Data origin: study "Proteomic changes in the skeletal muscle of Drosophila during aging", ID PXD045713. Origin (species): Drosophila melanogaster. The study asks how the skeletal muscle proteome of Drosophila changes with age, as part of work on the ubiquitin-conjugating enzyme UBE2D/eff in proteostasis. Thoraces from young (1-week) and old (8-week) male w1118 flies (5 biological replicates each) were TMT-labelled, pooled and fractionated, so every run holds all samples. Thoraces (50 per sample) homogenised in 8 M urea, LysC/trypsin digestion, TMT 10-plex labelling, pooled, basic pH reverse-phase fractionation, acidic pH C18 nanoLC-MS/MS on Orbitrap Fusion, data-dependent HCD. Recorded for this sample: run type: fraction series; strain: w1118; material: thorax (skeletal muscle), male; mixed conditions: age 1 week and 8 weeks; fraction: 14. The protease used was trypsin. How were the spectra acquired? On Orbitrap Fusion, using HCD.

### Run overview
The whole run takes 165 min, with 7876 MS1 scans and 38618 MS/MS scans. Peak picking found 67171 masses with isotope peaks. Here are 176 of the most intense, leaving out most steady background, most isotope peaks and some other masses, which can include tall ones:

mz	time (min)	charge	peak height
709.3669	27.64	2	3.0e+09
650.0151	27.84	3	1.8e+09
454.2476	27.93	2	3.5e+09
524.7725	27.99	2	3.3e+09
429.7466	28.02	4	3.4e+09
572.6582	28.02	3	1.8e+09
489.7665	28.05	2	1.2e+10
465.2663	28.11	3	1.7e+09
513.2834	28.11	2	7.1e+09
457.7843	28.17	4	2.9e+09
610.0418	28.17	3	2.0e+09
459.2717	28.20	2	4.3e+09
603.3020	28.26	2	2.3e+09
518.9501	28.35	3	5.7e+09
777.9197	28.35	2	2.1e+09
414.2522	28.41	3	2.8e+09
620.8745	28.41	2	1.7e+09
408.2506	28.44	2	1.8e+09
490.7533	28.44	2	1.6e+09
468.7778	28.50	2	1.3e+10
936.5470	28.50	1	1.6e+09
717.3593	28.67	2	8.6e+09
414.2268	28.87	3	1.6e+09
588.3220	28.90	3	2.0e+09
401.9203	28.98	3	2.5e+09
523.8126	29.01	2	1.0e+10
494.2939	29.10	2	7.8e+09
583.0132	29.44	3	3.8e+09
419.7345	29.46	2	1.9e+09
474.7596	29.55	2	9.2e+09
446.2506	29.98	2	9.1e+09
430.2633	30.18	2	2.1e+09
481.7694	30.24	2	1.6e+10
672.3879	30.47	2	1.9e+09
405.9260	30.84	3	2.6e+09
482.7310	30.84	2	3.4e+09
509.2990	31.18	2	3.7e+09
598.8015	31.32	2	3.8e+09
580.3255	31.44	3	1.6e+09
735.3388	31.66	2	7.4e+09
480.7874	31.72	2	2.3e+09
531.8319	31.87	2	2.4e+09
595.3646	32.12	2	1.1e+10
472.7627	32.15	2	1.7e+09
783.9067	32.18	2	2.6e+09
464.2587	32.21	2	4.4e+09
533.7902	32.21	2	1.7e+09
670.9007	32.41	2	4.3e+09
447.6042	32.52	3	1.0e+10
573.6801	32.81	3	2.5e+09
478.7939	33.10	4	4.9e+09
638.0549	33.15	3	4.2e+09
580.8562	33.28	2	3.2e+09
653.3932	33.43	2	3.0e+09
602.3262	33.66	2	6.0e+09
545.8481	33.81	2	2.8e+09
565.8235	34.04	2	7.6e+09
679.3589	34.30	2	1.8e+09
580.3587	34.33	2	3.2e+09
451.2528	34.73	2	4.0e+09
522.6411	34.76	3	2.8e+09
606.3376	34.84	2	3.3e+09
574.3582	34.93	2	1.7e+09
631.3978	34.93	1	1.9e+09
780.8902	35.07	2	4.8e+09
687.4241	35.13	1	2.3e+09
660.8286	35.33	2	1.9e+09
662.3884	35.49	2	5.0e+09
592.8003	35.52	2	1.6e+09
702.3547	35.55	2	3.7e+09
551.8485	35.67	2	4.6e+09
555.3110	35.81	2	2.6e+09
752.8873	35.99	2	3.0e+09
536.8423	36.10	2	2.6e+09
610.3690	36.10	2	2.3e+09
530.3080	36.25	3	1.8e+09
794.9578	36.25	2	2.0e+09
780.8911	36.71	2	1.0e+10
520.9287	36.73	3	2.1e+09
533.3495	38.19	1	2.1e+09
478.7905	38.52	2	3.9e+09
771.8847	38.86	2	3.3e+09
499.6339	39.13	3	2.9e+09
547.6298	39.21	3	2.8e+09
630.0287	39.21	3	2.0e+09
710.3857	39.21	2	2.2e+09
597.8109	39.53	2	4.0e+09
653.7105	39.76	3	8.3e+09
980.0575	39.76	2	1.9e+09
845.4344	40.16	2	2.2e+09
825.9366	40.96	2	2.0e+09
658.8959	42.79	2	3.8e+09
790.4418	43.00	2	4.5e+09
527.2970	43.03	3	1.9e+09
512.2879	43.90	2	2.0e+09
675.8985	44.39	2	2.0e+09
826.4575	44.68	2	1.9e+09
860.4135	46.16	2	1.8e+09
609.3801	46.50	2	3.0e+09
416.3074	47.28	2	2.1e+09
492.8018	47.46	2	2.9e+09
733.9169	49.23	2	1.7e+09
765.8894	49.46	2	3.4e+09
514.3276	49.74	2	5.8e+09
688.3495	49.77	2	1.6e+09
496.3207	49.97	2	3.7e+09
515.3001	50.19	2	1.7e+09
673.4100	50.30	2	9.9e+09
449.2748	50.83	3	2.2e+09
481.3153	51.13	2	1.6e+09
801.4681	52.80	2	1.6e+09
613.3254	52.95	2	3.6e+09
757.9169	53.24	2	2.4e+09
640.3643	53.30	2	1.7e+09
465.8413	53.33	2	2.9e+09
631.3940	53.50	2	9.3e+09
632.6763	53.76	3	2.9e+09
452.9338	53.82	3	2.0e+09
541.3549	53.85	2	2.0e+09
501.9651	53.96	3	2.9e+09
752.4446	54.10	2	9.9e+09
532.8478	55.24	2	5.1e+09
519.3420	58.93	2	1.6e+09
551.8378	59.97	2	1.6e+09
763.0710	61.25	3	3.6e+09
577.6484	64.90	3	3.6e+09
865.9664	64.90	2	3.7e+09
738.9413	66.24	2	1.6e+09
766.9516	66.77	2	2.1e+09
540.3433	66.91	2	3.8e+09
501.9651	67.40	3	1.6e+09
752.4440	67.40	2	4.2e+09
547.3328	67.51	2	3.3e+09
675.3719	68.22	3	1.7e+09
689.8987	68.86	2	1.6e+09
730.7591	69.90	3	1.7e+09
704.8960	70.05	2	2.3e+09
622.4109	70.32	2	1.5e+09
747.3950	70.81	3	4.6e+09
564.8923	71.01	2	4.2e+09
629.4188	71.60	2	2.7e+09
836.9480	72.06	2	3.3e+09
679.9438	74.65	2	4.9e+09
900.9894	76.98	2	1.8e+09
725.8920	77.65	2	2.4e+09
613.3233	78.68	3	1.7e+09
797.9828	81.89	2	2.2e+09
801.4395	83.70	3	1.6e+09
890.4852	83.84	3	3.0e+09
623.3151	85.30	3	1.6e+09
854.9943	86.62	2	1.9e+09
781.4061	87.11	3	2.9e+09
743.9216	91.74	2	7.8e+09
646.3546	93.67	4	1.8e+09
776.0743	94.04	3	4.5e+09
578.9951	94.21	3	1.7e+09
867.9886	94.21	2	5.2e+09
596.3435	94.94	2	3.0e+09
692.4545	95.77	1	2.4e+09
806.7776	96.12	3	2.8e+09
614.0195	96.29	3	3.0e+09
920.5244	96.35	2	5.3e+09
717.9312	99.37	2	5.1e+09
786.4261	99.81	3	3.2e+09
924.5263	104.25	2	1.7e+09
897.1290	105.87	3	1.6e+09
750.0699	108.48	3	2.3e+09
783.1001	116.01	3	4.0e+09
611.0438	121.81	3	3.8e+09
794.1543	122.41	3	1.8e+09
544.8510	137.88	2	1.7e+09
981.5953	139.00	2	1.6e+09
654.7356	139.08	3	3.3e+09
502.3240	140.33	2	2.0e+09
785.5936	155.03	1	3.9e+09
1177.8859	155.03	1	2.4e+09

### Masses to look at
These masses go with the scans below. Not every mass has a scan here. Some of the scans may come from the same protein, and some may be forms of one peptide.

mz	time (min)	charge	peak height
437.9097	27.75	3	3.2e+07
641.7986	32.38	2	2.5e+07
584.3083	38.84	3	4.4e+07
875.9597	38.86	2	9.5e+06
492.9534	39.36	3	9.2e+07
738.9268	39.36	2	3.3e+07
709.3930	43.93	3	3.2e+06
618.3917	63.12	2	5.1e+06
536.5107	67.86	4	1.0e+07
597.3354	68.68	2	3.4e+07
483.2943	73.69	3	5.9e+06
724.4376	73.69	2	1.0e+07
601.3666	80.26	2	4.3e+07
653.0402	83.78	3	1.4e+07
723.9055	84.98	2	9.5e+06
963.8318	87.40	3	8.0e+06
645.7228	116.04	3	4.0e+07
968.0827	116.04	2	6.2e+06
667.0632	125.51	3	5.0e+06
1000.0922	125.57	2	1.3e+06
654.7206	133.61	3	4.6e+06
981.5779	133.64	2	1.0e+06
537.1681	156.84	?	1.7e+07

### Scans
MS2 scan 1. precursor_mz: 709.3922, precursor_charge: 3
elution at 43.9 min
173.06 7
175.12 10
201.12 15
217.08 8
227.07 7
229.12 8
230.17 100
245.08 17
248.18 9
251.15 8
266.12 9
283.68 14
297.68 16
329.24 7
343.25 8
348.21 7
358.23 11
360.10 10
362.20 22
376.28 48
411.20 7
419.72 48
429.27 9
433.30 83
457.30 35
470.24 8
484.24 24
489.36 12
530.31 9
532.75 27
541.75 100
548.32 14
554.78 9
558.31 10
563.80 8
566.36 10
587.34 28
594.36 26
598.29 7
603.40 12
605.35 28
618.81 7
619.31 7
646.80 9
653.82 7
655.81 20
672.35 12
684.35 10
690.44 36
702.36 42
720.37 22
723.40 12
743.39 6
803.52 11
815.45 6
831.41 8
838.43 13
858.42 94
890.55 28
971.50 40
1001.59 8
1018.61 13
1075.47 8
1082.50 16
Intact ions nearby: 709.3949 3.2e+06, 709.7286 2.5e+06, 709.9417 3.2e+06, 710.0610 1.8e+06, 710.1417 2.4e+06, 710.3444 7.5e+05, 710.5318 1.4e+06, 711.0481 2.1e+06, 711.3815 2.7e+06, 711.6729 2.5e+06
Ions assigned: 376.28 [y1 +K[TMT6plex]] | 489.36 [y2 +L] | 603.40 [y3 +N] | 690.44 [y4 +S] | 803.52 [y5 +I] | 890.55 [y6 +S] | 1018.61 [y7 +Q] | 358.23 [b1 +[TMT6plex]-Q] | 429.27 [b2 +A] | 558.31 [b3 +E] | 672.35 [b4 +N] | 743.39 [b5 +A] | 858.42 [b6 +D] | 971.50 [b7 +L] | 554.78 [b8 2+ +H] | 618.81 [b9 2+ +Q] | 1001.59 [y7-NH3] | 530.31 [a3] | 230.17 [tag ion] | 619.31 [b9 2+ iso1]
Proposed sequence: [TMT6plex]-QAENADLHQSISNLK[TMT6plex]
Est. probability: 0.99
Protein: Klaroid protein (koi, A0A0B4KEE4)

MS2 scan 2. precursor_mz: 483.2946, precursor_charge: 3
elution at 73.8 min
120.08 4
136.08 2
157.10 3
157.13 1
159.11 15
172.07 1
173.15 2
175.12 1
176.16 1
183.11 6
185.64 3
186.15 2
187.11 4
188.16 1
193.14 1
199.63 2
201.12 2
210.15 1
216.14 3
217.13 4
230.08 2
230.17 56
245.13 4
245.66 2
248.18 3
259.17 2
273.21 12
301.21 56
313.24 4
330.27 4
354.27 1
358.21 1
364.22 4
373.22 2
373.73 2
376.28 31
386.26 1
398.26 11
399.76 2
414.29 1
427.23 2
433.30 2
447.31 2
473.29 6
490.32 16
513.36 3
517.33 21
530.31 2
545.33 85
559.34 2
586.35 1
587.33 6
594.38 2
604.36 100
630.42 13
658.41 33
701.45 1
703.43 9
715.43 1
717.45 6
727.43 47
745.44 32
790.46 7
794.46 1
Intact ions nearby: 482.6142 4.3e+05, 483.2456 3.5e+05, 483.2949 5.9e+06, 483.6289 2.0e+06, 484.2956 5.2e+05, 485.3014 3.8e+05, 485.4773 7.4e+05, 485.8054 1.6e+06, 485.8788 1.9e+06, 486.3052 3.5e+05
Ions assigned: 376.28 [y1 +K[TMT6plex]] | 490.32 [y2 +N] | 245.66 [y2 2+] | 604.36 [y4 +GG] | 703.43 [y5 +V] | 790.46 [y6 +S] | 301.21 [b1 +[TMT6plex]-A] | 398.26 [b2 +P] | 545.33 [b3 +F] | 658.41 [b4 +L] | 745.44 [b5 +S] | 473.29 [y2-NH3] | 530.31 [y3-NH3] | 586.35 [y4-H2O] | 587.33 [y4-NH3] | 727.43 [b5-H2O] | 273.21 [a1] | 517.33 [a3] | 630.42 [a4] | 717.45 [a5] | 157.10 [VG internal] | 159.11 [SV-CO internal] | 172.07 [GN internal] | 183.11 [LS-H2O internal] | 187.11 [SV internal] | 201.12 [LS internal] | 217.13 [PF-CO internal] | 245.13 [PF internal] | 358.21 [PFL internal] | 120.08 [immonium F] | 230.17 [tag ion]
Proposed sequence: [TMT6plex]-APFLSVGGNK[TMT6plex]
Est. probability: 0.99
Protein: Chitin deacetylase-like 5, isoform B (Cda5, Q9VPI3)

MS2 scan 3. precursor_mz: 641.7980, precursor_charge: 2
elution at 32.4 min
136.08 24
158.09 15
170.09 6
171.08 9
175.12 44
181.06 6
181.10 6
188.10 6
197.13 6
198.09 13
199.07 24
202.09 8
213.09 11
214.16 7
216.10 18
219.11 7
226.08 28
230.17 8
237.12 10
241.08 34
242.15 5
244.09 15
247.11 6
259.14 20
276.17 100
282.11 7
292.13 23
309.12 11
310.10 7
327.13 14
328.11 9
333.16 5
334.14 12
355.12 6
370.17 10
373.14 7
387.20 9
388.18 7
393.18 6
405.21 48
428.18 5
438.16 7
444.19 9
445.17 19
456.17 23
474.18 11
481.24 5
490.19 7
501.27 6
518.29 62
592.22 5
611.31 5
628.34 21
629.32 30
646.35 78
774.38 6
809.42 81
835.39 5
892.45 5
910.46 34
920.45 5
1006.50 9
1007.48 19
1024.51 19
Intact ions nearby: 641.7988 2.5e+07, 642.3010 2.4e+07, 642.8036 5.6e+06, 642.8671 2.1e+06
Ions assigned: 175.12 [y1 +R] | 276.17 [y2 +T] | 405.21 [y3 +E] | 518.29 [y4 +I] | 646.35 [y5 +Q] | 809.42 [y6 +Y] | 910.46 [y7 +T] | 1024.51 [y8 +N] | 373.14 [b3 +[Acetyl]-SEN] | 474.18 [b4 +T] | 158.09 [y1-NH3] | 259.14 [y2-NH3] | 387.20 [y3-H2O] | 388.18 [y3-NH3] | 501.27 [y4-NH3] | 628.34 [y5-H2O] | 629.32 [y5-NH3] | 892.45 [y7-H2O] | 1006.50 [y8-H2O] | 1007.48 [y8-NH3] | 241.08 [b2-H2O] | 355.12 [b3-H2O] | 456.17 [b4-H2O] | 188.10 [NT-CO internal] | 198.09 [NT-H2O internal] | 214.16 [QI-CO internal] | 216.10 [NT internal] | 226.08 [EN-H2O internal] | 242.15 [QI internal] | 244.09 [EN internal] | 292.13 [YQ internal] | 393.18 [TYQ internal] | 136.08 [immonium Y]
Proposed sequence: [Acetyl]-SENTYQIETR
Est. probability: 0.99
Protein: Klaroid protein (koi, A0A0B4KEE4)

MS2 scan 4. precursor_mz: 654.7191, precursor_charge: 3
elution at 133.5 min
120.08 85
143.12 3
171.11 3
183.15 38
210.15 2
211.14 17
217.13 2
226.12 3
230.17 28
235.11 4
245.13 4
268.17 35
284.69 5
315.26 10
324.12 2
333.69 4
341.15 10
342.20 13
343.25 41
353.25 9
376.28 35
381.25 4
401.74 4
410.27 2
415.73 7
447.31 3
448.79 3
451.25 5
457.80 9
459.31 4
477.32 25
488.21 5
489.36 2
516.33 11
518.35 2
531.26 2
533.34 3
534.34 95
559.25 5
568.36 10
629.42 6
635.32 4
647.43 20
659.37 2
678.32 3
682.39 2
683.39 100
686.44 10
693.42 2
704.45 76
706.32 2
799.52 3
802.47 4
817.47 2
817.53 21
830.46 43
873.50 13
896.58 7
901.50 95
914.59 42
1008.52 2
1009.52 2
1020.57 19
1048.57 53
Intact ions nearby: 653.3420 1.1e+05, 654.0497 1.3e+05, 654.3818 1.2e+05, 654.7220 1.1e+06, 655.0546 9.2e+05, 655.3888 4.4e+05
Ions assigned: 376.28 [y1 +K[TMT6plex]] | 477.32 [y2 +T] | 534.34 [y3 +G] | 647.43 [y4 +L] | 704.45 [y5 +G] | 817.53 [y6 +L] | 914.59 [y7 +P] | 457.80 [y7 2+] | 343.25 [b1 +[TMT6plex]-L] | 568.36 [b3 +PQ] | 683.39 [b4 +D] | 830.46 [b5 +F] | 901.50 [b6 +A] | 1048.57 [b7 +F] | 459.31 [y2-H2O] | 516.33 [y3-H2O] | 629.42 [y4-H2O] | 686.44 [y5-H2O] | 799.52 [y6-H2O] | 896.58 [y7-H2O] | 448.79 [y7-H2O 2+] | 315.26 [a1] | 802.47 [a5] | 873.50 [a6] | 1020.57 [a7] | 143.12 [LG-CO internal] | 171.11 [LG internal] | 183.15 [PL-CO internal] | 211.14 [PL internal] | 217.13 [FP-CO internal] | 226.12 [PQ internal] | 245.13 [FP internal] | 268.17 [PLG internal] | 341.15 [PQD internal] | 381.25 [PLGL internal] | 488.21 [PQDF internal] | 559.25 [PQDFA internal] | 706.32 [PQDFAF internal] | 120.08 [immonium F] | 230.17 [tag ion]
Proposed sequence: [TMT6plex]-LPQDFAFPLGLGTK[TMT6plex]
Est. probability: 0.99
Protein: Phospholipid-transporting ATPase (ATP8B, Q9VGD4)

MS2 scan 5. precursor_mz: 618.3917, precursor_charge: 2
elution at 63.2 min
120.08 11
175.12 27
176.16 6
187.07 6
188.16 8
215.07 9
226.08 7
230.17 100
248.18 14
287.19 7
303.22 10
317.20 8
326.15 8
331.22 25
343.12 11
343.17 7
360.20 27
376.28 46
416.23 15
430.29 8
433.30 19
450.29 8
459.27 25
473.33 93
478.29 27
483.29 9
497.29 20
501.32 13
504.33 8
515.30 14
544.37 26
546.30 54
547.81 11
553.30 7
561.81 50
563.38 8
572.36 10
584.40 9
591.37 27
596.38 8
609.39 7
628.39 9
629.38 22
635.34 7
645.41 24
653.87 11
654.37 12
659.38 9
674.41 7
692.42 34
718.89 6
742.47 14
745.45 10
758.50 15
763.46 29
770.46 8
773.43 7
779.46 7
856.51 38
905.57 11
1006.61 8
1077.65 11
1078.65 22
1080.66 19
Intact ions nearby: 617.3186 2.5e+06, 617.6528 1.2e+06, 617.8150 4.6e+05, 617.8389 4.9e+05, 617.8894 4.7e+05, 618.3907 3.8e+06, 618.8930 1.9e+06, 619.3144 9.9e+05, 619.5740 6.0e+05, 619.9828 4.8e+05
Ions assigned: 376.28 [y1 +K[TMT6plex]] | 473.33 [y2 +P] | 544.37 [y3 +A] | 645.41 [y4 +T] | 758.50 [y5 +L] | 905.57 [y6 +F] | 331.22 [b1 +[TMT6plex]-T] | 478.29 [b2 +F] | 591.37 [b3 +L] | 692.42 [b4 +T] | 763.46 [b5 +A] | 628.39 [y4-NH3] | 674.41 [b4-H2O] | 745.45 [b5-H2O] | 303.22 [a1] | 450.29 [a2] | 563.38 [a3] | 609.39 [p-H2O 2+] | 120.08 [immonium F] | 230.17 [tag ion]
Proposed sequence: [TMT6plex]-TFLTAPK[TMT6plex]
Est. probability: 0.99
Protein: Hat-trick, isoform D (htk, Q9VWP5)

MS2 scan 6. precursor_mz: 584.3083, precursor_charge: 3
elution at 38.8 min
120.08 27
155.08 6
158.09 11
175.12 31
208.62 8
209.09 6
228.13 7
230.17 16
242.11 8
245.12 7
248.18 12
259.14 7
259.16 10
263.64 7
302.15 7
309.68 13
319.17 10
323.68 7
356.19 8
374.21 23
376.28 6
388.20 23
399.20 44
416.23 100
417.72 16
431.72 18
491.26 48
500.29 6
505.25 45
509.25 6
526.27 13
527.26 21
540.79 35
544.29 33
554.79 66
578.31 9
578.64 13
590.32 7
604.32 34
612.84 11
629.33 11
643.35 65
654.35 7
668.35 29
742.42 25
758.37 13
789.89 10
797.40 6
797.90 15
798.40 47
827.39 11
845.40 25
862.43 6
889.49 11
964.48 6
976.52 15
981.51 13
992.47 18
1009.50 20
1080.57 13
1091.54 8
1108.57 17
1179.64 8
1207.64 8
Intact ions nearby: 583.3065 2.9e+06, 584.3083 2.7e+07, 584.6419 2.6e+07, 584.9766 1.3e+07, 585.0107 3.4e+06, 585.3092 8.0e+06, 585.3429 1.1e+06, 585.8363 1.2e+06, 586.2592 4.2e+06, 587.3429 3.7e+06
Ions assigned: 175.12 [y1 +R] | 319.17 [y3 +GS] | 416.23 [y4 +P] | 208.62 [y4 2+] | 544.29 [y5 +Q] | 643.35 [y6 +V] | 742.42 [y7 +V] | 889.49 [y8 +F] | 976.52 [y9 +S] | 259.16 [b2 2+ +[TMT6plex]-MR] | 323.68 [b3 2+ +E] | 388.20 [b4 2+ +E] | 862.43 [b5 +S] | 431.72 [b5 2+] | 1009.50 [b6 +F] | 505.25 [b6 2+] | 1108.57 [b7 +V] | 554.79 [b7 2+] | 1207.64 [b8 +V] | 604.32 [b8 2+] | 668.35 [b9 2+ +Q] | 158.09 [y1-NH3] | 245.12 [y2-NH3] | 302.15 [y3-NH3] | 399.20 [y4-NH3] | 526.27 [y5-H2O] | 527.26 [y5-NH3] | 263.64 [y5-H2O 2+] | 500.29 [b2-NH3] | 629.33 [b3-NH3] | 758.37 [b4-NH3] | 845.40 [b5-NH3] | 992.47 [b6-NH3] | 1091.54 [b7-NH3] | 981.51 [a6] | 1080.57 [a7] | 1179.64 [a8] | 578.31 [p-H2O 3+] | 578.64 [p-NH3 3+] | 155.08 [PG internal] | 228.13 [VQ internal] | 242.11 [PGS internal] | 120.08 [immonium F] | 230.17 [tag ion]
Proposed sequence: [TMT6plex]-MREESFVVQPGSR
Est. probability: 0.99
Protein: Phenoloxidase 2 (PPO2, Q9V521)

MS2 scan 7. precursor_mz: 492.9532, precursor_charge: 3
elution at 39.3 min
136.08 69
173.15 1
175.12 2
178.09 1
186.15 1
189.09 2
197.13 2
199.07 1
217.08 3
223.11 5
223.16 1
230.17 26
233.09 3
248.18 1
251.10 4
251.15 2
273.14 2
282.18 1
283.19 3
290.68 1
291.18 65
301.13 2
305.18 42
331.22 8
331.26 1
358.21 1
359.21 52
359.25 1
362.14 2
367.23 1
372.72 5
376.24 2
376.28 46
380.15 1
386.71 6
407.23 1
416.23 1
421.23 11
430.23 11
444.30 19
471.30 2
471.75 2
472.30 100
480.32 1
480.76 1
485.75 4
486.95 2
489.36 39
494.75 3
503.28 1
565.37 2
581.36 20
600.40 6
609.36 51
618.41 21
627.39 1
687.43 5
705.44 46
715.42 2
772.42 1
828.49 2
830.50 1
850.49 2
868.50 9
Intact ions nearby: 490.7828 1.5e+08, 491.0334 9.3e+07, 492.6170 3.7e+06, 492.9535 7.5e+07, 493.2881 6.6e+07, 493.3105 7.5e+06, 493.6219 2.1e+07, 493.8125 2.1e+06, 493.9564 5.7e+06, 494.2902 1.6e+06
Ions assigned: 376.28 [y1 +K[TMT6plex]] | 489.36 [y2 +L] | 618.41 [y3 +E] | 705.44 [y4 +S] | 868.50 [y5 +Y] | 503.28 [y6 2+ +H] | 359.21 [b1 +[TMT6plex]-E] | 472.30 [b2 +L] | 609.36 [b3 +H] | 305.18 [b3 2+] | 772.42 [b4 +Y] | 386.71 [b4 2+] | 430.23 [b5 2+ +S] | 494.75 [b6 2+ +E] | 359.25 [y1-NH3] | 600.40 [y3-H2O] | 687.43 [y4-H2O] | 850.49 [y5-H2O] | 421.23 [b5-H2O 2+] | 485.75 [b6-H2O 2+] | 331.22 [a1] | 444.30 [a2] | 581.36 [a3] | 486.95 [p-H2O 3+] | 189.09 [SE-CO internal] | 199.07 [SE-H2O internal] | 217.08 [SE internal] | 223.11 [YS-CO internal] | 223.16 [LH-CO internal] | 233.09 [YS-H2O internal] | 251.10 [YS internal] | 251.15 [LH internal] | 273.14 [HY-CO internal] | 301.13 [HY internal] | 362.14 [YSE-H2O internal] | 380.15 [YSE internal] | 136.08 [immonium Y] | 230.17 [tag ion]
Proposed sequence: [TMT6plex]-ELHYSELK[TMT6plex]
Est. probability: 0.99
Protein: Trehalase (Treh, Q9W2M2)

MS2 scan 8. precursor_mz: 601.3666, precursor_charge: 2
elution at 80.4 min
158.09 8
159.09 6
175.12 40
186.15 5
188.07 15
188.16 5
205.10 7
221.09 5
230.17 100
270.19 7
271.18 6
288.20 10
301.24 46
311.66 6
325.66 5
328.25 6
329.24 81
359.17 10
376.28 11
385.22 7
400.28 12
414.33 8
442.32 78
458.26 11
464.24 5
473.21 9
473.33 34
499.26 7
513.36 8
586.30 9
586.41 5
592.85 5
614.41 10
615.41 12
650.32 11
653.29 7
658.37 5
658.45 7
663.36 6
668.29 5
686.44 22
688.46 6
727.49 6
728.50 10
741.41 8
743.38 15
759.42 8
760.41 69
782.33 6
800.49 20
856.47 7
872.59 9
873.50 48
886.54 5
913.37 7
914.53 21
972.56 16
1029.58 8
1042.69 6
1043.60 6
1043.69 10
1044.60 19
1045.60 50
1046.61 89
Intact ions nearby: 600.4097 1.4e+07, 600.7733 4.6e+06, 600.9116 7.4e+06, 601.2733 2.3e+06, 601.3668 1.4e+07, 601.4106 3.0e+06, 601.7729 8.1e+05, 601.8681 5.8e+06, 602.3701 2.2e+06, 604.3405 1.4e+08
Ions assigned: 175.12 [y1 +R] | 288.20 [y2 +L] | 663.36 [y5 +FNN] | 760.41 [y6 +P] | 873.50 [y7 +L] | 329.24 [b1 +[TMT6plex]-V] | 442.32 [b2 +L] | 686.44 [b4 +PF] | 800.49 [b5 +N] | 914.53 [b6 +N] | 158.09 [y1-NH3] | 270.19 [y2-H2O] | 271.18 [y2-NH3] | 385.22 [y3-NH3] | 499.26 [y4-NH3] | 743.38 [y6-NH3] | 856.47 [y7-NH3] | 301.24 [a1] | 414.33 [a2] | 658.45 [a4] | 886.54 [a6] | 592.85 [p-NH3 2+] | 359.17 [PFN internal] | 473.21 [PFNN internal] | 586.30 [PFNNL internal] | 230.17 [tag ion]
Proposed sequence: [TMT6plex]-VLPFNNLR
Est. probability: 0.99
Protein: Phenoloxidase 2 (PPO2, Q9V521)
Looks chimeric with: [TMT6plex]-VALTLPK[TMT6plex] [z=2] - 376.28 [y1] | 400.28 [b2] | 473.33 [y2] | 513.36 [b3] | 586.41 [y3] | 614.41 [b4] | 727.49 [b5]

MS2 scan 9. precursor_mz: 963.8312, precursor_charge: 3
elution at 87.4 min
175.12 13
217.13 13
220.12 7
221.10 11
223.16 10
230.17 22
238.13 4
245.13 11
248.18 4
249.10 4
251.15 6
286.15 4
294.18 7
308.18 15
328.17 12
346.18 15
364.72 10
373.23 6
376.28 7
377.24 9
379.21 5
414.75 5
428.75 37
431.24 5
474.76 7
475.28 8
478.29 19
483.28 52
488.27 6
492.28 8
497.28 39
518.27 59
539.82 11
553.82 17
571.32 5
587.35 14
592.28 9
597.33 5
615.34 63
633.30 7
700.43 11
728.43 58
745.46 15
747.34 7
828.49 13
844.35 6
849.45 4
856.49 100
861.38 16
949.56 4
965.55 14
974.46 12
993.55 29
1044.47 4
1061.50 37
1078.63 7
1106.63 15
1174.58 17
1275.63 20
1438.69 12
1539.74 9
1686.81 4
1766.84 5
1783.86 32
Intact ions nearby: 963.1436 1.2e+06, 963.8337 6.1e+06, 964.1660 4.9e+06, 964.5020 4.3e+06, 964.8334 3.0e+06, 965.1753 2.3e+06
Ions assigned: 175.12 [y1 +R] | 431.24 [y4 +GAQ] | 518.27 [y5 +S] | 633.30 [y6 +D] | 747.34 [y7 +N] | 861.38 [y8 +N] | 974.46 [y9 +L] | 1061.50 [y10 +S] | 1174.58 [y11 +I] | 1275.63 [y12 +T] | 1438.69 [y13 +Y] | 1539.74 [y14 +T] | 1686.81 [y15 +F] | 1783.86 [y16 +P] | 377.24 [b1 +[TMT6plex]-F] | 478.29 [b2 +T] | 615.34 [b3 +H] | 308.18 [b3 2+] | 728.43 [b4 +L] | 364.72 [b4 2+] | 856.49 [b5 +Q] | 428.75 [b5 2+] | 993.55 [b6 +H] | 497.28 [b6 2+] | 1106.63 [b7 +L] | 553.82 [b7 2+] | 286.15 [y2-NH3] | 844.35 [y8-NH3] | 1044.47 [y10-NH3] | 1766.84 [y16-NH3] | 597.33 [b3-H2O] | 488.27 [b6-H2O 2+] | 849.45 [b12-H2O 2+] | 587.35 [a3] | 700.43 [a4] | 828.49 [a5] | 965.55 [a6] | 1078.63 [a7] | 217.13 [PF-CO internal] | 223.16 [HL-CO internal] | 245.13 [PF internal] | 251.15 [HL internal] | 328.17 [PFT-H2O internal] | 346.18 [PFT internal] | 379.21 [HLQ internal] | 230.17 [tag ion]
Proposed sequence: [TMT6plex]-FTHLQHLPFTYTISLNNDSGAQR
Est. probability: 0.99
Protein: Phenoloxidase 2 (PPO2, Q9V521)

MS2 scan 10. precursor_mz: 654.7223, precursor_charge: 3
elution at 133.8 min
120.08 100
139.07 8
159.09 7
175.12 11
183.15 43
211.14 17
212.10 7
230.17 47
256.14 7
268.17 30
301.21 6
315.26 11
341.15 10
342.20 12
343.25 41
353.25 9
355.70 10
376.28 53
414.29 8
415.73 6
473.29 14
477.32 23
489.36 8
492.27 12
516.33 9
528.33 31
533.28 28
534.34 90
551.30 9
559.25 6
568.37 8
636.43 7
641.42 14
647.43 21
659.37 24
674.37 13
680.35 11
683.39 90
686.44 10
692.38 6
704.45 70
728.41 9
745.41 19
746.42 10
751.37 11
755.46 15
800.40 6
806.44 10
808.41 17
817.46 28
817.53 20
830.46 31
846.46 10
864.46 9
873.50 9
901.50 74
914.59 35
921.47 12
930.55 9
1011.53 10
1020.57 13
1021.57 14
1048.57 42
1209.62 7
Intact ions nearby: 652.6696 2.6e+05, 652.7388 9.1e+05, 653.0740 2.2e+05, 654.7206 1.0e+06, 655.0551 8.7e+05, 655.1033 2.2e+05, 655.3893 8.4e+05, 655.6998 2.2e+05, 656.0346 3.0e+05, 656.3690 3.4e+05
Same precursor as scan 4 and at about the same time. Shared peaks include that scan's b7, y1, y2, y3, y4, y5, y6 and y7.
Ions assigned: 376.28 [y1 +K[TMT6plex]] | 477.32 [y2 +T] | 534.34 [y3 +G] | 647.43 [y4 +L] | 704.45 [y5 +G] | 817.53 [y6 +L] | 914.59 [y7 +P] | 343.25 [b1 +[TMT6plex]-L] | 568.37 [b3 +PQ] | 683.39 [b4 +D] | 830.46 [b5 +F] | 901.50 [b6 +A] | 1048.57 [b7 +F] | 516.33 [y3-H2O] | 686.44 [y5-H2O] | 315.26 [a1] | 873.50 [a6] | 1020.57 [a7] | 183.15 [PL-CO internal] | 211.14 [PL internal] | 268.17 [PLG internal] | 341.15 [PQD internal] | 559.25 [PQDFA internal] | 120.08 [immonium F] | 230.17 [tag ion] | 1021.57 [a7 iso1]
Proposed sequence: [TMT6plex]-LPQDFAFPLGLGTK[TMT6plex]
Est. probability: 0.99
Protein: Phospholipid-transporting ATPase (ATP8B, Q9VGD4)

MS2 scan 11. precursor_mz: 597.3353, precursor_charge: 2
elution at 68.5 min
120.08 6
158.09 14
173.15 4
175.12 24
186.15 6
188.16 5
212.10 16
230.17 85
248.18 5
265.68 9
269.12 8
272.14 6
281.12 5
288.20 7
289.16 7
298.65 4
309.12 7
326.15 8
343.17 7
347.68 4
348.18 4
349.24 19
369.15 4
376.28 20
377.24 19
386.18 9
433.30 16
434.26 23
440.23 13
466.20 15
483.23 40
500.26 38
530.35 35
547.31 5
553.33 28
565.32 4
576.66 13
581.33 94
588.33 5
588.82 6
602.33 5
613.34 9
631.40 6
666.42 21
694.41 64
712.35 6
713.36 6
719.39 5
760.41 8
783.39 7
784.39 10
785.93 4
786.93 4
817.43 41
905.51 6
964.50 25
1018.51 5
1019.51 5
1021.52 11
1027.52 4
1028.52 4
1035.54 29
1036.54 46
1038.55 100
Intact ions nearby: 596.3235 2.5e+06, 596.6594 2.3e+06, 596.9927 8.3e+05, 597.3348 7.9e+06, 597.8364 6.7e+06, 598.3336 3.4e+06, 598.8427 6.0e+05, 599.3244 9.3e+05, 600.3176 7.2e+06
Ions assigned: 175.12 [y1 +R] | 289.16 [y3 +GG] | 500.26 [y5 +PN] | 613.34 [y6 +I] | 760.41 [y7 +F] | 817.43 [y8 +G] | 377.24 [b1 +[TMT6plex]-F] | 434.26 [b2 +G] | 581.33 [b3 +F] | 694.41 [b4 +I] | 905.51 [b6 +PN] | 158.09 [y1-NH3] | 272.14 [y3-NH3] | 386.18 [y4-NH3] | 483.23 [y5-NH3] | 349.24 [a1] | 553.33 [a3] | 666.42 [a4] | 588.33 [p-H2O 2+] | 588.82 [p-NH3 2+] | 212.10 [PN internal] | 269.12 [PNG internal] | 326.15 [PNGG internal] | 120.08 [immonium F] | 230.17 [tag ion]
Proposed sequence: [TMT6plex]-FGFIPNGGR
Est. probability: 0.99
Protein: Trehalase (Treh, Q9W2M2)

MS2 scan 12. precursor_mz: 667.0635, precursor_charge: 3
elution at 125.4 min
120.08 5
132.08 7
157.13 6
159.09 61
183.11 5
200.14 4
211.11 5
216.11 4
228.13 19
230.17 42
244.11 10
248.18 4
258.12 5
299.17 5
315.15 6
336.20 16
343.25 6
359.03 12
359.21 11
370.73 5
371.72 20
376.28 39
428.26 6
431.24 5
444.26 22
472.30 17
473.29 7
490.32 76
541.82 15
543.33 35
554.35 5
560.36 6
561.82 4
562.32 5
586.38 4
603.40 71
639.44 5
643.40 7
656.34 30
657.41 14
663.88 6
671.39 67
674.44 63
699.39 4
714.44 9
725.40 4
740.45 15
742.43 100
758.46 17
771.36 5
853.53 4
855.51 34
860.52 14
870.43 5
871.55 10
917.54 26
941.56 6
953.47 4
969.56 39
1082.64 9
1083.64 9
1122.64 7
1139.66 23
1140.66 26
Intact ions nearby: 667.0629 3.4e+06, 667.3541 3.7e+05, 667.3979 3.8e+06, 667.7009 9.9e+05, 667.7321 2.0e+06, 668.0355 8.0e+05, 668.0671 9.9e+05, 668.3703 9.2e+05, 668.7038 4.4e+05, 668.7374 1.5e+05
Ions assigned: 376.28 [y1 +K[TMT6plex]] | 490.32 [y2 +N] | 603.40 [y3 +L] | 674.44 [y4 +A] | 860.52 [y5 +W] | 917.54 [y6 +G] | 359.21 [b1 +[TMT6plex]-E] | 472.30 [b2 +L] | 543.33 [b3 +A] | 671.39 [b4 +Q] | 742.43 [b5 +A] | 855.51 [b6 +L] | 969.56 [b7 +N] | 1082.64 [b8 +L] | 1139.66 [b9 +G] | 473.29 [y2-NH3] | 586.38 [y3-NH3] | 657.41 [y4-NH3] | 725.40 [b5-NH3] | 1122.64 [b9-NH3] | 643.40 [a4] | 714.44 [a5] | 941.56 [a7] | 200.14 [LN-CO internal] | 216.11 [GW-CO internal] | 228.13 [LN internal] | 244.11 [GW internal] | 258.12 [WA internal] | 299.17 [ALN internal] | 315.15 [GWA internal] | 159.09 [immonium W] | 230.17 [tag ion] | 1083.64 [b8 iso1] | 1140.66 [b9 iso1]
Proposed sequence: [TMT6plex]-ELAQALNLGWALNK[TMT6plex]
Est. probability: 0.99
Protein: CG6687 protein (CG6687, A4VA01)
Looks chimeric with: [TMT6plex]-SNLLTLLM[Oxidation]VDPDAPTR [z=3] - 431.24 [b2] | 444.26 [y4] | 656.34 [y6] | 758.46 [b5] | 771.36 [y7] | 870.43 [y8] | 871.55 [b6]

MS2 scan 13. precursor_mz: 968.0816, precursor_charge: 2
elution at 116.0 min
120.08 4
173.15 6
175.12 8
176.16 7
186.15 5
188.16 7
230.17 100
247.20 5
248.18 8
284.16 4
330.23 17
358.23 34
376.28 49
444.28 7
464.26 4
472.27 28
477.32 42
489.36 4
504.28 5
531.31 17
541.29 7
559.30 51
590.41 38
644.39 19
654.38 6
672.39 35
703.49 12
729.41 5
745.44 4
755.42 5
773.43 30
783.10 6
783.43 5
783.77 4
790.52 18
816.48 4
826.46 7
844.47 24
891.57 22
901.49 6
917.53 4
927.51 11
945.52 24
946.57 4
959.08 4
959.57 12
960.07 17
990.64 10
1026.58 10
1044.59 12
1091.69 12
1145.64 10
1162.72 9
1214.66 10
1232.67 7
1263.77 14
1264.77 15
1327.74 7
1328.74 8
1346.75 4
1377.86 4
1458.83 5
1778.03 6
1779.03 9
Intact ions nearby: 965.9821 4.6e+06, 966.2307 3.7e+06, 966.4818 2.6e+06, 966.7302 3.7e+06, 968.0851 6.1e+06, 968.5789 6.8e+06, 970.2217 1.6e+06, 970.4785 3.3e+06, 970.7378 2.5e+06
Ions assigned: 376.28 [y1 +K[TMT6plex]] | 477.32 [y2 +T] | 590.41 [y3 +L] | 703.49 [y4 +I] | 790.52 [y5 +S] | 891.57 [y6 +T] | 990.64 [y7 +V] | 1091.69 [y8 +T] | 1162.72 [y9 +A] | 1263.77 [y10 +T] | 358.23 [b1 +[TMT6plex]-Q] | 472.27 [b2 +N] | 559.30 [b3 +S] | 672.39 [b4 +I] | 773.43 [b5 +T] | 844.47 [b6 +A] | 945.52 [b7 +T] | 1044.59 [b8 +V] | 1145.64 [b9 +T] | 1232.67 [b10 +S] | 1458.83 [b12 +IL] | 541.29 [b3-H2O] | 654.38 [b4-H2O] | 755.42 [b5-H2O] | 826.46 [b6-H2O] | 927.51 [b7-H2O] | 1026.58 [b8-H2O] | 1214.66 [b10-H2O] | 1327.74 [b11-H2O] | 330.23 [a1] | 444.28 [a2] | 531.31 [a3] | 644.39 [a4] | 745.44 [a5] | 816.48 [a6] | 917.53 [a7] | 959.08 [p-H2O 2+] | 959.57 [p-NH3 2+] | 230.17 [tag ion] | 960.07 [p-NH3 2+ iso1] | 1264.77 [y10 iso1] | 1328.74 [b11-H2O iso1]
Proposed sequence: [TMT6plex]-QNSITATVTSILTK[TMT6plex]
Est. probability: 0.99
Protein: Klaroid protein (koi, A0A0B4KEE4)

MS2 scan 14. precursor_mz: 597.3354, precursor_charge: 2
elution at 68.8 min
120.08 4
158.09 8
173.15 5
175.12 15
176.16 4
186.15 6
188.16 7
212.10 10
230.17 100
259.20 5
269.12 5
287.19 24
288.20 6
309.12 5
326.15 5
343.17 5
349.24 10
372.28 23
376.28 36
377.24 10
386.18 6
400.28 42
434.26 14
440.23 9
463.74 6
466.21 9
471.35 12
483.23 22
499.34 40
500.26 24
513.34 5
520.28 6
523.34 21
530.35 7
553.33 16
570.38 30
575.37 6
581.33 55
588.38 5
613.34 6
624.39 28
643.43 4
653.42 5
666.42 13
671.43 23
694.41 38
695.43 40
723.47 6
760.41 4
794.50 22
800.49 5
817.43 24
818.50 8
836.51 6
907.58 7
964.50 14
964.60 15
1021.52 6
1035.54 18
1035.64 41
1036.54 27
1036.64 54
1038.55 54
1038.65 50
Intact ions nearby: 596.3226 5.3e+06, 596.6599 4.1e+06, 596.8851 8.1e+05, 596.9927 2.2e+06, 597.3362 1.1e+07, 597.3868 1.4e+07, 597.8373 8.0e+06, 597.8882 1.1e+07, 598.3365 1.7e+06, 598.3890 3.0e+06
Same precursor as scan 11 and at about the same time. Recurring here: that scan's b2, b3, b4, y1, y5, y6, y7 and y8.
Ions assigned: 175.12 [y1 +R] | 500.26 [y5] | 613.34 [y6 +I] | 760.41 [y7 +F] | 817.43 [y8 +G] | 377.24 [b1 +[TMT6plex]-F] | 434.26 [b2 +G] | 581.33 [b3 +F] | 694.41 [b4 +I] | 158.09 [y1-NH3] | 386.18 [y4-NH3] | 483.23 [y5-NH3] | 349.24 [a1] | 553.33 [a3] | 666.42 [a4] | 269.12 [PNG internal] | 326.15 [PNGG internal] | 120.08 [immonium F] | 230.17 [tag ion]
Proposed sequence: [TMT6plex]-FGFIPNGGR
Est. probability: 0.99
Protein: Trehalase (Treh, Q9W2M2)
Looks chimeric with: [TMT6plex]-GLVATFK[TMT6plex] [z=2] - 376.28 [y1] | 400.28 [b2] | 499.34 [b3] | 523.34 [y2] | 570.38 [b4] | 624.39 [y3] | 671.43 [b5] | 695.43 [y4] | 794.50 [y5] | 818.50 [b6] | 907.58 [y6]

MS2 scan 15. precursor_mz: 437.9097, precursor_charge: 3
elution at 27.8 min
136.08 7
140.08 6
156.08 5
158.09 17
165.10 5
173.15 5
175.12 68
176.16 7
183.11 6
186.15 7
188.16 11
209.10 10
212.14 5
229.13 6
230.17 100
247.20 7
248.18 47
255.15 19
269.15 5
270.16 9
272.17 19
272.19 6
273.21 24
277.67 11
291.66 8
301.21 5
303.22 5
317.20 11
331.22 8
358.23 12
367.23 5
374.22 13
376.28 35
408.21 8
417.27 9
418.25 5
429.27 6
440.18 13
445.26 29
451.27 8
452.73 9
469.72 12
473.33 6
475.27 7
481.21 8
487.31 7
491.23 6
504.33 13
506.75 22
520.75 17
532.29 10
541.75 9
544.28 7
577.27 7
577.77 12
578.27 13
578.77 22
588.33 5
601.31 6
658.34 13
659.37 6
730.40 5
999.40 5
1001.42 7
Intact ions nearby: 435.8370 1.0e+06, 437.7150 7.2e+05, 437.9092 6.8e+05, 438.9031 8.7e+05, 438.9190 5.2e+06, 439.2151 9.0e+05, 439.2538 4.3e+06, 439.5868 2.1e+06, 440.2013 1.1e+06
Ions assigned: 175.12 [y1 +R] | 451.27 [y3 +YI] | 588.33 [y4 +H] | 659.37 [y5 +A] | 730.40 [y6 +A] | 317.20 [b1 +[TMT6plex]-S] | 445.26 [b2 +Q] | 291.66 [b3 2+ +H] | 158.09 [y1-NH3] | 417.27 [a2] | 136.08 [immonium Y] | 230.17 [tag ion]
Proposed sequence: [TMT6plex]-SQHAAHYIR
Est. probability: 0.99
Protein: LD15586p (l(2)k09913, Q7K274)

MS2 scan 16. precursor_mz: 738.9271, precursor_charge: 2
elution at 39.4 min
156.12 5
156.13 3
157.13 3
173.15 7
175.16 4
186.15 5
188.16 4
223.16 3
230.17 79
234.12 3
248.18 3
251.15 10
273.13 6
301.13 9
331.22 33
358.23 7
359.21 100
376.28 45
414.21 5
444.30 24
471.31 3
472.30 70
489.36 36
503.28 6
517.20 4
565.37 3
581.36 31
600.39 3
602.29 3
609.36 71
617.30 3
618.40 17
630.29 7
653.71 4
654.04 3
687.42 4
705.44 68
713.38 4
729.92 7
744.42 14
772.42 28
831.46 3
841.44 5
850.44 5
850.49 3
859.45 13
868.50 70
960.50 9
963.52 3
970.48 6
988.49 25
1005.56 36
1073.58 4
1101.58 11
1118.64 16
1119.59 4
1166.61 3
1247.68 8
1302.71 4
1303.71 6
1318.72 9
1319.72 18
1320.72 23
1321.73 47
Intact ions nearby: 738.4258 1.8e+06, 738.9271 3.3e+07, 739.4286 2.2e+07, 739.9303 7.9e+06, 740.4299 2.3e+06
The same neutral mass as scan 7, in a different charge state and at about the same time. Recurring here: scan 7's b3, b4, y1, y2, y3, y4, y5 and y6 2+.
Ions assigned: 376.28 [y1 +K[TMT6plex]] | 489.36 [y2 +L] | 618.40 [y3 +E] | 705.44 [y4 +S] | 868.50 [y5 +Y] | 1005.56 [y6 +H] | 503.28 [y6 2+] | 1118.64 [y7 +L] | 359.21 [b1 +[TMT6plex]-E] | 472.30 [b2 +L] | 609.36 [b3 +H] | 772.42 [b4 +Y] | 859.45 [b5 +S] | 988.49 [b6 +E] | 1101.58 [b7 +L] | 600.39 [y3-H2O] | 687.42 [y4-H2O] | 850.49 [y5-H2O] | 841.44 [b5-H2O] | 970.48 [b6-H2O] | 331.22 [a1] | 444.30 [a2] | 581.36 [a3] | 744.42 [a4] | 831.46 [a5] | 960.50 [a6] | 1073.58 [a7] | 729.92 [p-H2O 2+] | 223.16 [LH-CO internal] | 251.15 [LH internal] | 273.13 [HY-CO internal] | 301.13 [HY internal] | 414.21 [LHY internal] | 517.20 [HYSE internal] | 230.17 [tag ion]
Proposed sequence: [TMT6plex]-ELHYSELK[TMT6plex]
Est. probability: 0.99
Protein: Trehalase (Treh, Q9W2M2)

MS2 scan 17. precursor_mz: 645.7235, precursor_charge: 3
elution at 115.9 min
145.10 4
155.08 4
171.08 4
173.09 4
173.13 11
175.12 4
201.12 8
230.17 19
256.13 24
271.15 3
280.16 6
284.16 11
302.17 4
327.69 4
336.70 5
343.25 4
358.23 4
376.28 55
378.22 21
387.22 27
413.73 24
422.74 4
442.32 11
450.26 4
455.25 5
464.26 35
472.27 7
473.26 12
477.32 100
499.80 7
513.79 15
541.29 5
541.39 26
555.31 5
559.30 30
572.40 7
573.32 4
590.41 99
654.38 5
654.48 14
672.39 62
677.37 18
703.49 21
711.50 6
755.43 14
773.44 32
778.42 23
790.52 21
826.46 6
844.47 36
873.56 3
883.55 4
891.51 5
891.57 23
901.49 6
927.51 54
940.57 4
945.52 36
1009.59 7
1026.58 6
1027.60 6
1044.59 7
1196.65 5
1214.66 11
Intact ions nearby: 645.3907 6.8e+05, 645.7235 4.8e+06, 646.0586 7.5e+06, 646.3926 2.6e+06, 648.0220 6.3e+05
The same neutral mass as scan 13, in a different charge state and at about the same time. Recurring here: that scan's b7, b8, y1, y2, y3, y4, y5 and y6.
Ions assigned: 376.28 [y1 +K[TMT6plex]] | 477.32 [y2 +T] | 590.41 [y3 +L] | 703.49 [y4 +I] | 790.52 [y5 +S] | 891.57 [y6 +T] | 358.23 [b1 +[TMT6plex]-Q] | 472.27 [b2 +N] | 559.30 [b3 +S] | 672.39 [b4 +I] | 773.44 [b5 +T] | 844.47 [b6 +A] | 945.52 [b7 +T] | 1044.59 [b8 +V] | 572.40 [y3-H2O] | 873.56 [y6-H2O] | 541.29 [b3-H2O] | 654.38 [b4-H2O] | 755.43 [b5-H2O] | 826.46 [b6-H2O] | 927.51 [b7-H2O] | 1026.58 [b8-H2O] | 1214.66 [b10-H2O] | 145.10 [TA-CO internal] | 155.08 [TA-H2O internal] | 173.09 [TA internal] | 173.13 [SI-CO internal] | 201.12 [SI internal] | 284.16 [SIT-H2O internal] | 302.17 [SIT internal] | 387.22 [ITAT internal] | 230.17 [tag ion]
Proposed sequence: [TMT6plex]-QNSITATVTSILTK[TMT6plex]
Est. probability: 0.99
Protein: Klaroid protein (koi, A0A0B4KEE4)

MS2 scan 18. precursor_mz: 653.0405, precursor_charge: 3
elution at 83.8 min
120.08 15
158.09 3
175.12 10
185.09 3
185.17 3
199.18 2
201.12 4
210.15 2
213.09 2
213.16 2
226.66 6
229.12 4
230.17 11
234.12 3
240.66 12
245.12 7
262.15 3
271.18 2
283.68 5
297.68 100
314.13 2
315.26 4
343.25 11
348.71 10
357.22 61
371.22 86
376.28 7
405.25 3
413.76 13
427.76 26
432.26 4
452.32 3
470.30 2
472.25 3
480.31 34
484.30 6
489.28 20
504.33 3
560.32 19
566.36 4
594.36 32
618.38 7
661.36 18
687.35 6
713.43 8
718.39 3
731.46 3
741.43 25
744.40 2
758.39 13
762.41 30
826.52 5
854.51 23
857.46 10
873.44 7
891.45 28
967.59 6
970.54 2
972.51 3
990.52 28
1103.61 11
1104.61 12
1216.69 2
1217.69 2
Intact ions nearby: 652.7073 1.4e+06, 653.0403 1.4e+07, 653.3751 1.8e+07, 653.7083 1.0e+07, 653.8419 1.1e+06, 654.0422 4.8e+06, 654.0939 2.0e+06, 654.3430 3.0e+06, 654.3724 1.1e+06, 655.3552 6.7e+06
Ions assigned: 175.12 [y1 +R] | 262.15 [y2 +S] | 432.26 [y4 +GI] | 489.28 [y5 +G] | 560.32 [y6 +A] | 661.36 [y7 +T] | 762.41 [y8 +T] | 891.45 [y9 +E] | 990.52 [y10 +V] | 1103.61 [y11 +I] | 1216.69 [y12 +L] | 343.25 [b1 +[TMT6plex]-L] | 480.31 [b2 +H] | 240.66 [b2 2+] | 594.36 [b3 +N] | 297.68 [b3 2+] | 741.43 [b4 +F] | 371.22 [b4 2+] | 854.51 [b5 +L] | 427.76 [b5 2+] | 967.59 [b6 +I] | 484.30 [b6 2+] | 158.09 [y1-NH3] | 245.12 [y2-NH3] | 472.25 [y5-NH3] | 744.40 [y8-H2O] | 873.44 [y9-H2O] | 972.51 [y10-H2O] | 315.26 [a1] | 452.32 [a2] | 566.36 [a3] | 713.43 [a4] | 826.52 [a5] | 185.17 [IV-CO internal] | 201.12 [IS internal] | 213.16 [IV internal] | 229.12 [VE internal] | 120.08 [immonium F] | 230.17 [tag ion] | 1104.61 [y11 iso1] | 1217.69 [y12 iso1]
Proposed sequence: [TMT6plex]-LHNFLIVETTAGGISR
Est. probability: 0.99
Protein: tRNA (cytosine(34)-C(5))-methyltransferase (Nsun2, Q9W4M9)

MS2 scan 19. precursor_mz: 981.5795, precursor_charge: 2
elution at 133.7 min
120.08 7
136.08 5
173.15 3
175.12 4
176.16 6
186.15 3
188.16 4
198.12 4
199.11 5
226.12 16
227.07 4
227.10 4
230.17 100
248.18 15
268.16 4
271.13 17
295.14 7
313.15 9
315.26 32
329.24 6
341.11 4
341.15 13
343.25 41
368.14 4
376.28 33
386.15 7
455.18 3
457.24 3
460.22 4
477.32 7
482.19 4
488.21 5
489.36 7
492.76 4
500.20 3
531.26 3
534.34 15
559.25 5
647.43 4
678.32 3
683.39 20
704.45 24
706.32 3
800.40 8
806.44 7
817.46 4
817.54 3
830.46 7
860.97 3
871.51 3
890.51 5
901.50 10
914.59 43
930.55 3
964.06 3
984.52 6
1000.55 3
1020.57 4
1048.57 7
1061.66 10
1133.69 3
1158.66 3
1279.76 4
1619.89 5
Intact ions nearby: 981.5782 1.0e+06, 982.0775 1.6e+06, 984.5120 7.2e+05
The same neutral mass as scan 10, in a different charge state and at about the same time. Recurring here: that scan's b7, y1, y2, y3, y4, y5, y6 and y7.
Ions assigned: 376.28 [y1 +K[TMT6plex]] | 477.32 [y2 +T] | 534.34 [y3 +G] | 647.43 [y4 +L] | 704.45 [y5 +G] | 817.54 [y6 +L] | 914.59 [y7 +P] | 1061.66 [y8 +F] | 1279.76 [y10 +FA] | 1619.89 [y13 +PQD] | 343.25 [b1 +[TMT6plex]-L] | 683.39 [b4 +PQD] | 830.46 [b5 +F] | 901.50 [b6 +A] | 1048.57 [b7 +F] | 315.26 [a1] | 1020.57 [a7] | 198.12 [PQ-CO internal] | 226.12 [PQ internal] | 268.16 [PLG internal] | 341.15 [PQD internal] | 488.21 [PQDF internal] | 559.25 [PQDFA internal] | 706.32 [PQDFAF internal] | 120.08 [immonium F] | 230.17 [tag ion]
Proposed sequence: [TMT6plex]-LPQDFAFPLGLGTK[TMT6plex]
Est. probability: 0.99
Protein: Phospholipid-transporting ATPase (ATP8B, Q9VGD4)

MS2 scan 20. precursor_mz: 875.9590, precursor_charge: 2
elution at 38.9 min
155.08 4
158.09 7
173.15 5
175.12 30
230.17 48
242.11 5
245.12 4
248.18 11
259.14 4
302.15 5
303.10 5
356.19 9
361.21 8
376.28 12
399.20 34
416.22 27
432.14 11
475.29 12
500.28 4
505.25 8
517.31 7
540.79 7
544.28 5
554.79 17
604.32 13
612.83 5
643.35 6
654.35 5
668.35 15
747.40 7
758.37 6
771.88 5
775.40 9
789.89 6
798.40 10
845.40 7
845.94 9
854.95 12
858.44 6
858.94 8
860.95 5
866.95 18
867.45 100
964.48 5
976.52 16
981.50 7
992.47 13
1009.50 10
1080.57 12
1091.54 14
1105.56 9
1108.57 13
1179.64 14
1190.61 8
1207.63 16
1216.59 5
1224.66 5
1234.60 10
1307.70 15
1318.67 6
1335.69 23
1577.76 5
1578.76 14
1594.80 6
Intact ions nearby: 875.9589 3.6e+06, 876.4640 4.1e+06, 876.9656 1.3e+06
Same neutral mass as scan 6, in a different charge state and at about the same time. The peaks in common include that scan's b8, b8 2+, b9 2+, y1, y4, y5, y6 and y9.
Ions assigned: 175.12 [y1 +R] | 416.22 [y4 +PGS] | 544.28 [y5 +Q] | 643.35 [y6 +V] | 976.52 [y9 +SFV] | 1105.56 [y10 +E] | 1234.60 [y11 +E] | 361.21 [b1 +[TMT6plex]-M] | 517.31 [b2 +R] | 775.40 [b4 +EE] | 1009.50 [b6 +SF] | 505.25 [b6 2+] | 1108.57 [b7 +V] | 554.79 [b7 2+] | 1207.63 [b8 +V] | 604.32 [b8 2+] | 1335.69 [b9 +Q] | 668.35 [b9 2+] | 158.09 [y1-NH3] | 245.12 [y2-NH3] | 302.15 [y3-NH3] | 399.20 [y4-NH3] | 1216.59 [y11-H2O] | 500.28 [b2-NH3] | 758.37 [b4-NH3] | 845.40 [b5-NH3] | 992.47 [b6-NH3] | 1091.54 [b7-NH3] | 1190.61 [b8-NH3] | 1318.67 [b9-NH3] | 747.40 [a4] | 981.50 [a6] | 1080.57 [a7] | 1179.64 [a8] | 1307.70 [a9] | 866.95 [p-H2O 2+] | 867.45 [p-NH3 2+] | 155.08 [PG internal] | 242.11 [PGS internal] | 230.17 [tag ion]
Proposed sequence: [TMT6plex]-MREESFVVQPGSR
Est. probability: 0.99
Protein: Phenoloxidase 2 (PPO2, Q9V521)

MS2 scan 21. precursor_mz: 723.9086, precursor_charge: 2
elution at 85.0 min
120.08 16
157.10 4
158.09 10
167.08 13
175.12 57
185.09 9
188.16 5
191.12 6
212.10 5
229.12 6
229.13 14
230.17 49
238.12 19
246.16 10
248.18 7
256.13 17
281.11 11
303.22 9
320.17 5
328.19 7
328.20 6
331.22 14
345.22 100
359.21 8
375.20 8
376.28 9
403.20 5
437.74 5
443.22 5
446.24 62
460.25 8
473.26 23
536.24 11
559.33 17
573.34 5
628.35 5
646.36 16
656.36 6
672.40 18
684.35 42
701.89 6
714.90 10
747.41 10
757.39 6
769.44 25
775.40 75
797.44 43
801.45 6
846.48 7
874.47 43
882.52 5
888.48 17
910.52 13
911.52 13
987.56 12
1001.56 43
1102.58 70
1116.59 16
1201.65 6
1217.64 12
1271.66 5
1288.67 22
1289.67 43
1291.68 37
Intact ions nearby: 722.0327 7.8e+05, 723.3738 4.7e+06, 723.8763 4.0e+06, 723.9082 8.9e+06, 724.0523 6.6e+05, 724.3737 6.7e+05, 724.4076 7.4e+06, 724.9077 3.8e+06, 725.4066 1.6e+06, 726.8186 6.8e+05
Ions assigned: 175.12 [y1 +R] | 246.16 [y2 +A] | 345.22 [y3 +V] | 460.25 [y4 +D] | 573.34 [y5 +L] | 672.40 [y6 +V] | 801.45 [y7 +E] | 888.48 [y8 +S] | 1001.56 [y9 +L] | 1116.59 [y10 +D] | 331.22 [b1 +[TMT6plex]-T] | 446.24 [b2 +D] | 559.33 [b3 +L] | 646.36 [b4 +S] | 775.40 [b5 +E] | 874.47 [b6 +V] | 987.56 [b7 +L] | 1102.58 [b8 +D] | 1201.65 [b9 +V] | 158.09 [y1-NH3] | 229.13 [y2-NH3] | 328.20 [y3-NH3] | 443.22 [y4-NH3] | 628.35 [b4-H2O] | 757.39 [b5-H2O] | 303.22 [a1] | 747.41 [a5] | 846.48 [a6] | 714.90 [p-H2O 2+] | 229.12 [DL internal] | 328.19 [VLD internal] | 230.17 [tag ion]
Proposed sequence: [TMT6plex]-TDLSEVLDVAR
Est. probability: 0.90
Protein: RE63495p (CG13366-RB, C7LA68)

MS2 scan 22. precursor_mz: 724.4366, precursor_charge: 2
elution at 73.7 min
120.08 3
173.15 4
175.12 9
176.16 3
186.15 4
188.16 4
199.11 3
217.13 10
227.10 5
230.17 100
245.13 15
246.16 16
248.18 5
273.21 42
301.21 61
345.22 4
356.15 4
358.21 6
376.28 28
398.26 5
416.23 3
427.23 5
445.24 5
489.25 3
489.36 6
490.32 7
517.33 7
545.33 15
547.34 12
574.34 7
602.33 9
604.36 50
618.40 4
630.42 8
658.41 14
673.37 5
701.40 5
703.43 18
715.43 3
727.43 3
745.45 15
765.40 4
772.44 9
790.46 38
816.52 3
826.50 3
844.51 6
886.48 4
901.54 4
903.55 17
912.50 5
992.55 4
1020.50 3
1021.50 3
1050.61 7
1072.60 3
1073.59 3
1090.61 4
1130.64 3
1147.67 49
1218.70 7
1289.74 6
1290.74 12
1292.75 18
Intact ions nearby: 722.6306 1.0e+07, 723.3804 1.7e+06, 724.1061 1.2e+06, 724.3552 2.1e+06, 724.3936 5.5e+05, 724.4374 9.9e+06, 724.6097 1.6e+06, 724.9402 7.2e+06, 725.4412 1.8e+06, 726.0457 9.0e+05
Same neutral mass as scan 2, at another charge and at about the same time. The peaks in common include that scan's b3, b4, b5, y1, y2, y4, y5 and y6.
Ions assigned: 376.28 [y1 +K[TMT6plex]] | 490.32 [y2 +N] | 547.34 [y3 +G] | 604.36 [y4 +G] | 703.43 [y5 +V] | 790.46 [y6 +S] | 903.55 [y7 +L] | 1050.61 [y8 +F] | 1147.67 [y9 +P] | 574.34 [y9 2+] | 301.21 [b1 +[TMT6plex]-A] | 398.26 [b2 +P] | 545.33 [b3 +F] | 658.41 [b4 +L] | 745.45 [b5 +S] | 844.51 [b6 +V] | 901.54 [b7 +G] | 1072.60 [b9 +GN] | 1130.64 [y9-NH3] | 727.43 [b5-H2O] | 826.50 [b6-H2O] | 273.21 [a1] | 517.33 [a3] | 630.42 [a4] | 816.52 [a6] | 715.43 [p-H2O 2+] | 217.13 [PF-CO internal] | 245.13 [PF internal] | 358.21 [PFL internal] | 445.24 [PFLS internal] | 120.08 [immonium F] | 230.17 [tag ion]
Proposed sequence: [TMT6plex]-APFLSVGGNK[TMT6plex]
Est. probability: 0.99
Protein: Chitin deacetylase-like 5, isoform B (Cda5, Q9VPI3)

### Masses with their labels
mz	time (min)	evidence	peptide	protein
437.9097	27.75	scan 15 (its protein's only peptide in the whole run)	[TMT6plex]-SQHAAHYIR	LD15586p (Q7K274) (rests on one peptide)
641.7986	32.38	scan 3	[Acetyl]-SENTYQIETR	koi
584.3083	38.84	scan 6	[TMT6plex]-MREESFVVQPGSR	PPO2
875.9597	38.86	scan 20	[TMT6plex]-MREESFVVQPGSR	PPO2
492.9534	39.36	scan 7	[TMT6plex]-ELHYSELK[TMT6plex]	Treh
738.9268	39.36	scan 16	[TMT6plex]-ELHYSELK[TMT6plex]	Treh
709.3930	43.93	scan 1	[TMT6plex]-QAENADLHQSISNLK[TMT6plex]	koi
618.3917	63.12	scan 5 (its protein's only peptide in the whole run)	[TMT6plex]-TFLTAPK[TMT6plex]	htk (rests on one peptide)
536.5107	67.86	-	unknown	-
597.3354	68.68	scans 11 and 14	[TMT6plex]-FGFIPNGGR	Treh
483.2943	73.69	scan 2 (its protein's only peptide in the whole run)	[TMT6plex]-APFLSVGGNK[TMT6plex]	Cda5 (rests on one peptide)
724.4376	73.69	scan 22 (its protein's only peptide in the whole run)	[TMT6plex]-APFLSVGGNK[TMT6plex]	Cda5 (rests on one peptide)
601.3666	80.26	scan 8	[TMT6plex]-VLPFNNLR	PPO2
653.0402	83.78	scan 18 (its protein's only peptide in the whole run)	[TMT6plex]-LHNFLIVETTAGGISR	Nsun2 (rests on one peptide)
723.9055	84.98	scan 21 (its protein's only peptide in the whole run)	[TMT6plex]-TDLSEVLDVAR	RE63495p (C7LA68) (rests on one peptide)
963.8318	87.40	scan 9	[TMT6plex]-FTHLQHLPFTYTISLNNDSGAQR	PPO2
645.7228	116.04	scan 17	[TMT6plex]-QNSITATVTSILTK[TMT6plex]	koi
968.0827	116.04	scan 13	[TMT6plex]-QNSITATVTSILTK[TMT6plex]	koi
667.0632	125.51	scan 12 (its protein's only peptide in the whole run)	[TMT6plex]-ELAQALNLGWALNK[TMT6plex]	CG6687 protein (A4VA01) (rests on one peptide)
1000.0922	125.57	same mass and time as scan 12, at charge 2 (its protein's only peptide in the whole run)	[TMT6plex]-ELAQALNLGWALNK[TMT6plex]	CG6687 protein (A4VA01) (rests on one peptide)
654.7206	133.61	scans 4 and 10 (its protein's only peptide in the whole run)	[TMT6plex]-LPQDFAFPLGLGTK[TMT6plex]	ATP8B (rests on one peptide)
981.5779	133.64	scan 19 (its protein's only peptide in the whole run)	[TMT6plex]-LPQDFAFPLGLGTK[TMT6plex]	ATP8B (rests on one peptide)
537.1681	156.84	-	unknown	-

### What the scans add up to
- Scans 1, 3, 13 and 17: 3 peptides of Klaroid protein (koi, A0A0B4KEE4). These scans cover residues 2-11, 93-106 and 610-624 of its 965 residues.
- Scans 6, 8, 9 and 20: 3 peptides of Phenoloxidase 2 (PPO2, Q9V521). These scans cover residues 163-175, 257-264 and 476-498 of its 684 residues.
- Scans 7, 11, 14 and 16: 2 peptides of Trehalase (Treh, Q9W2M2). These scans cover residues 232-240 and 328-335 of its 596 residues.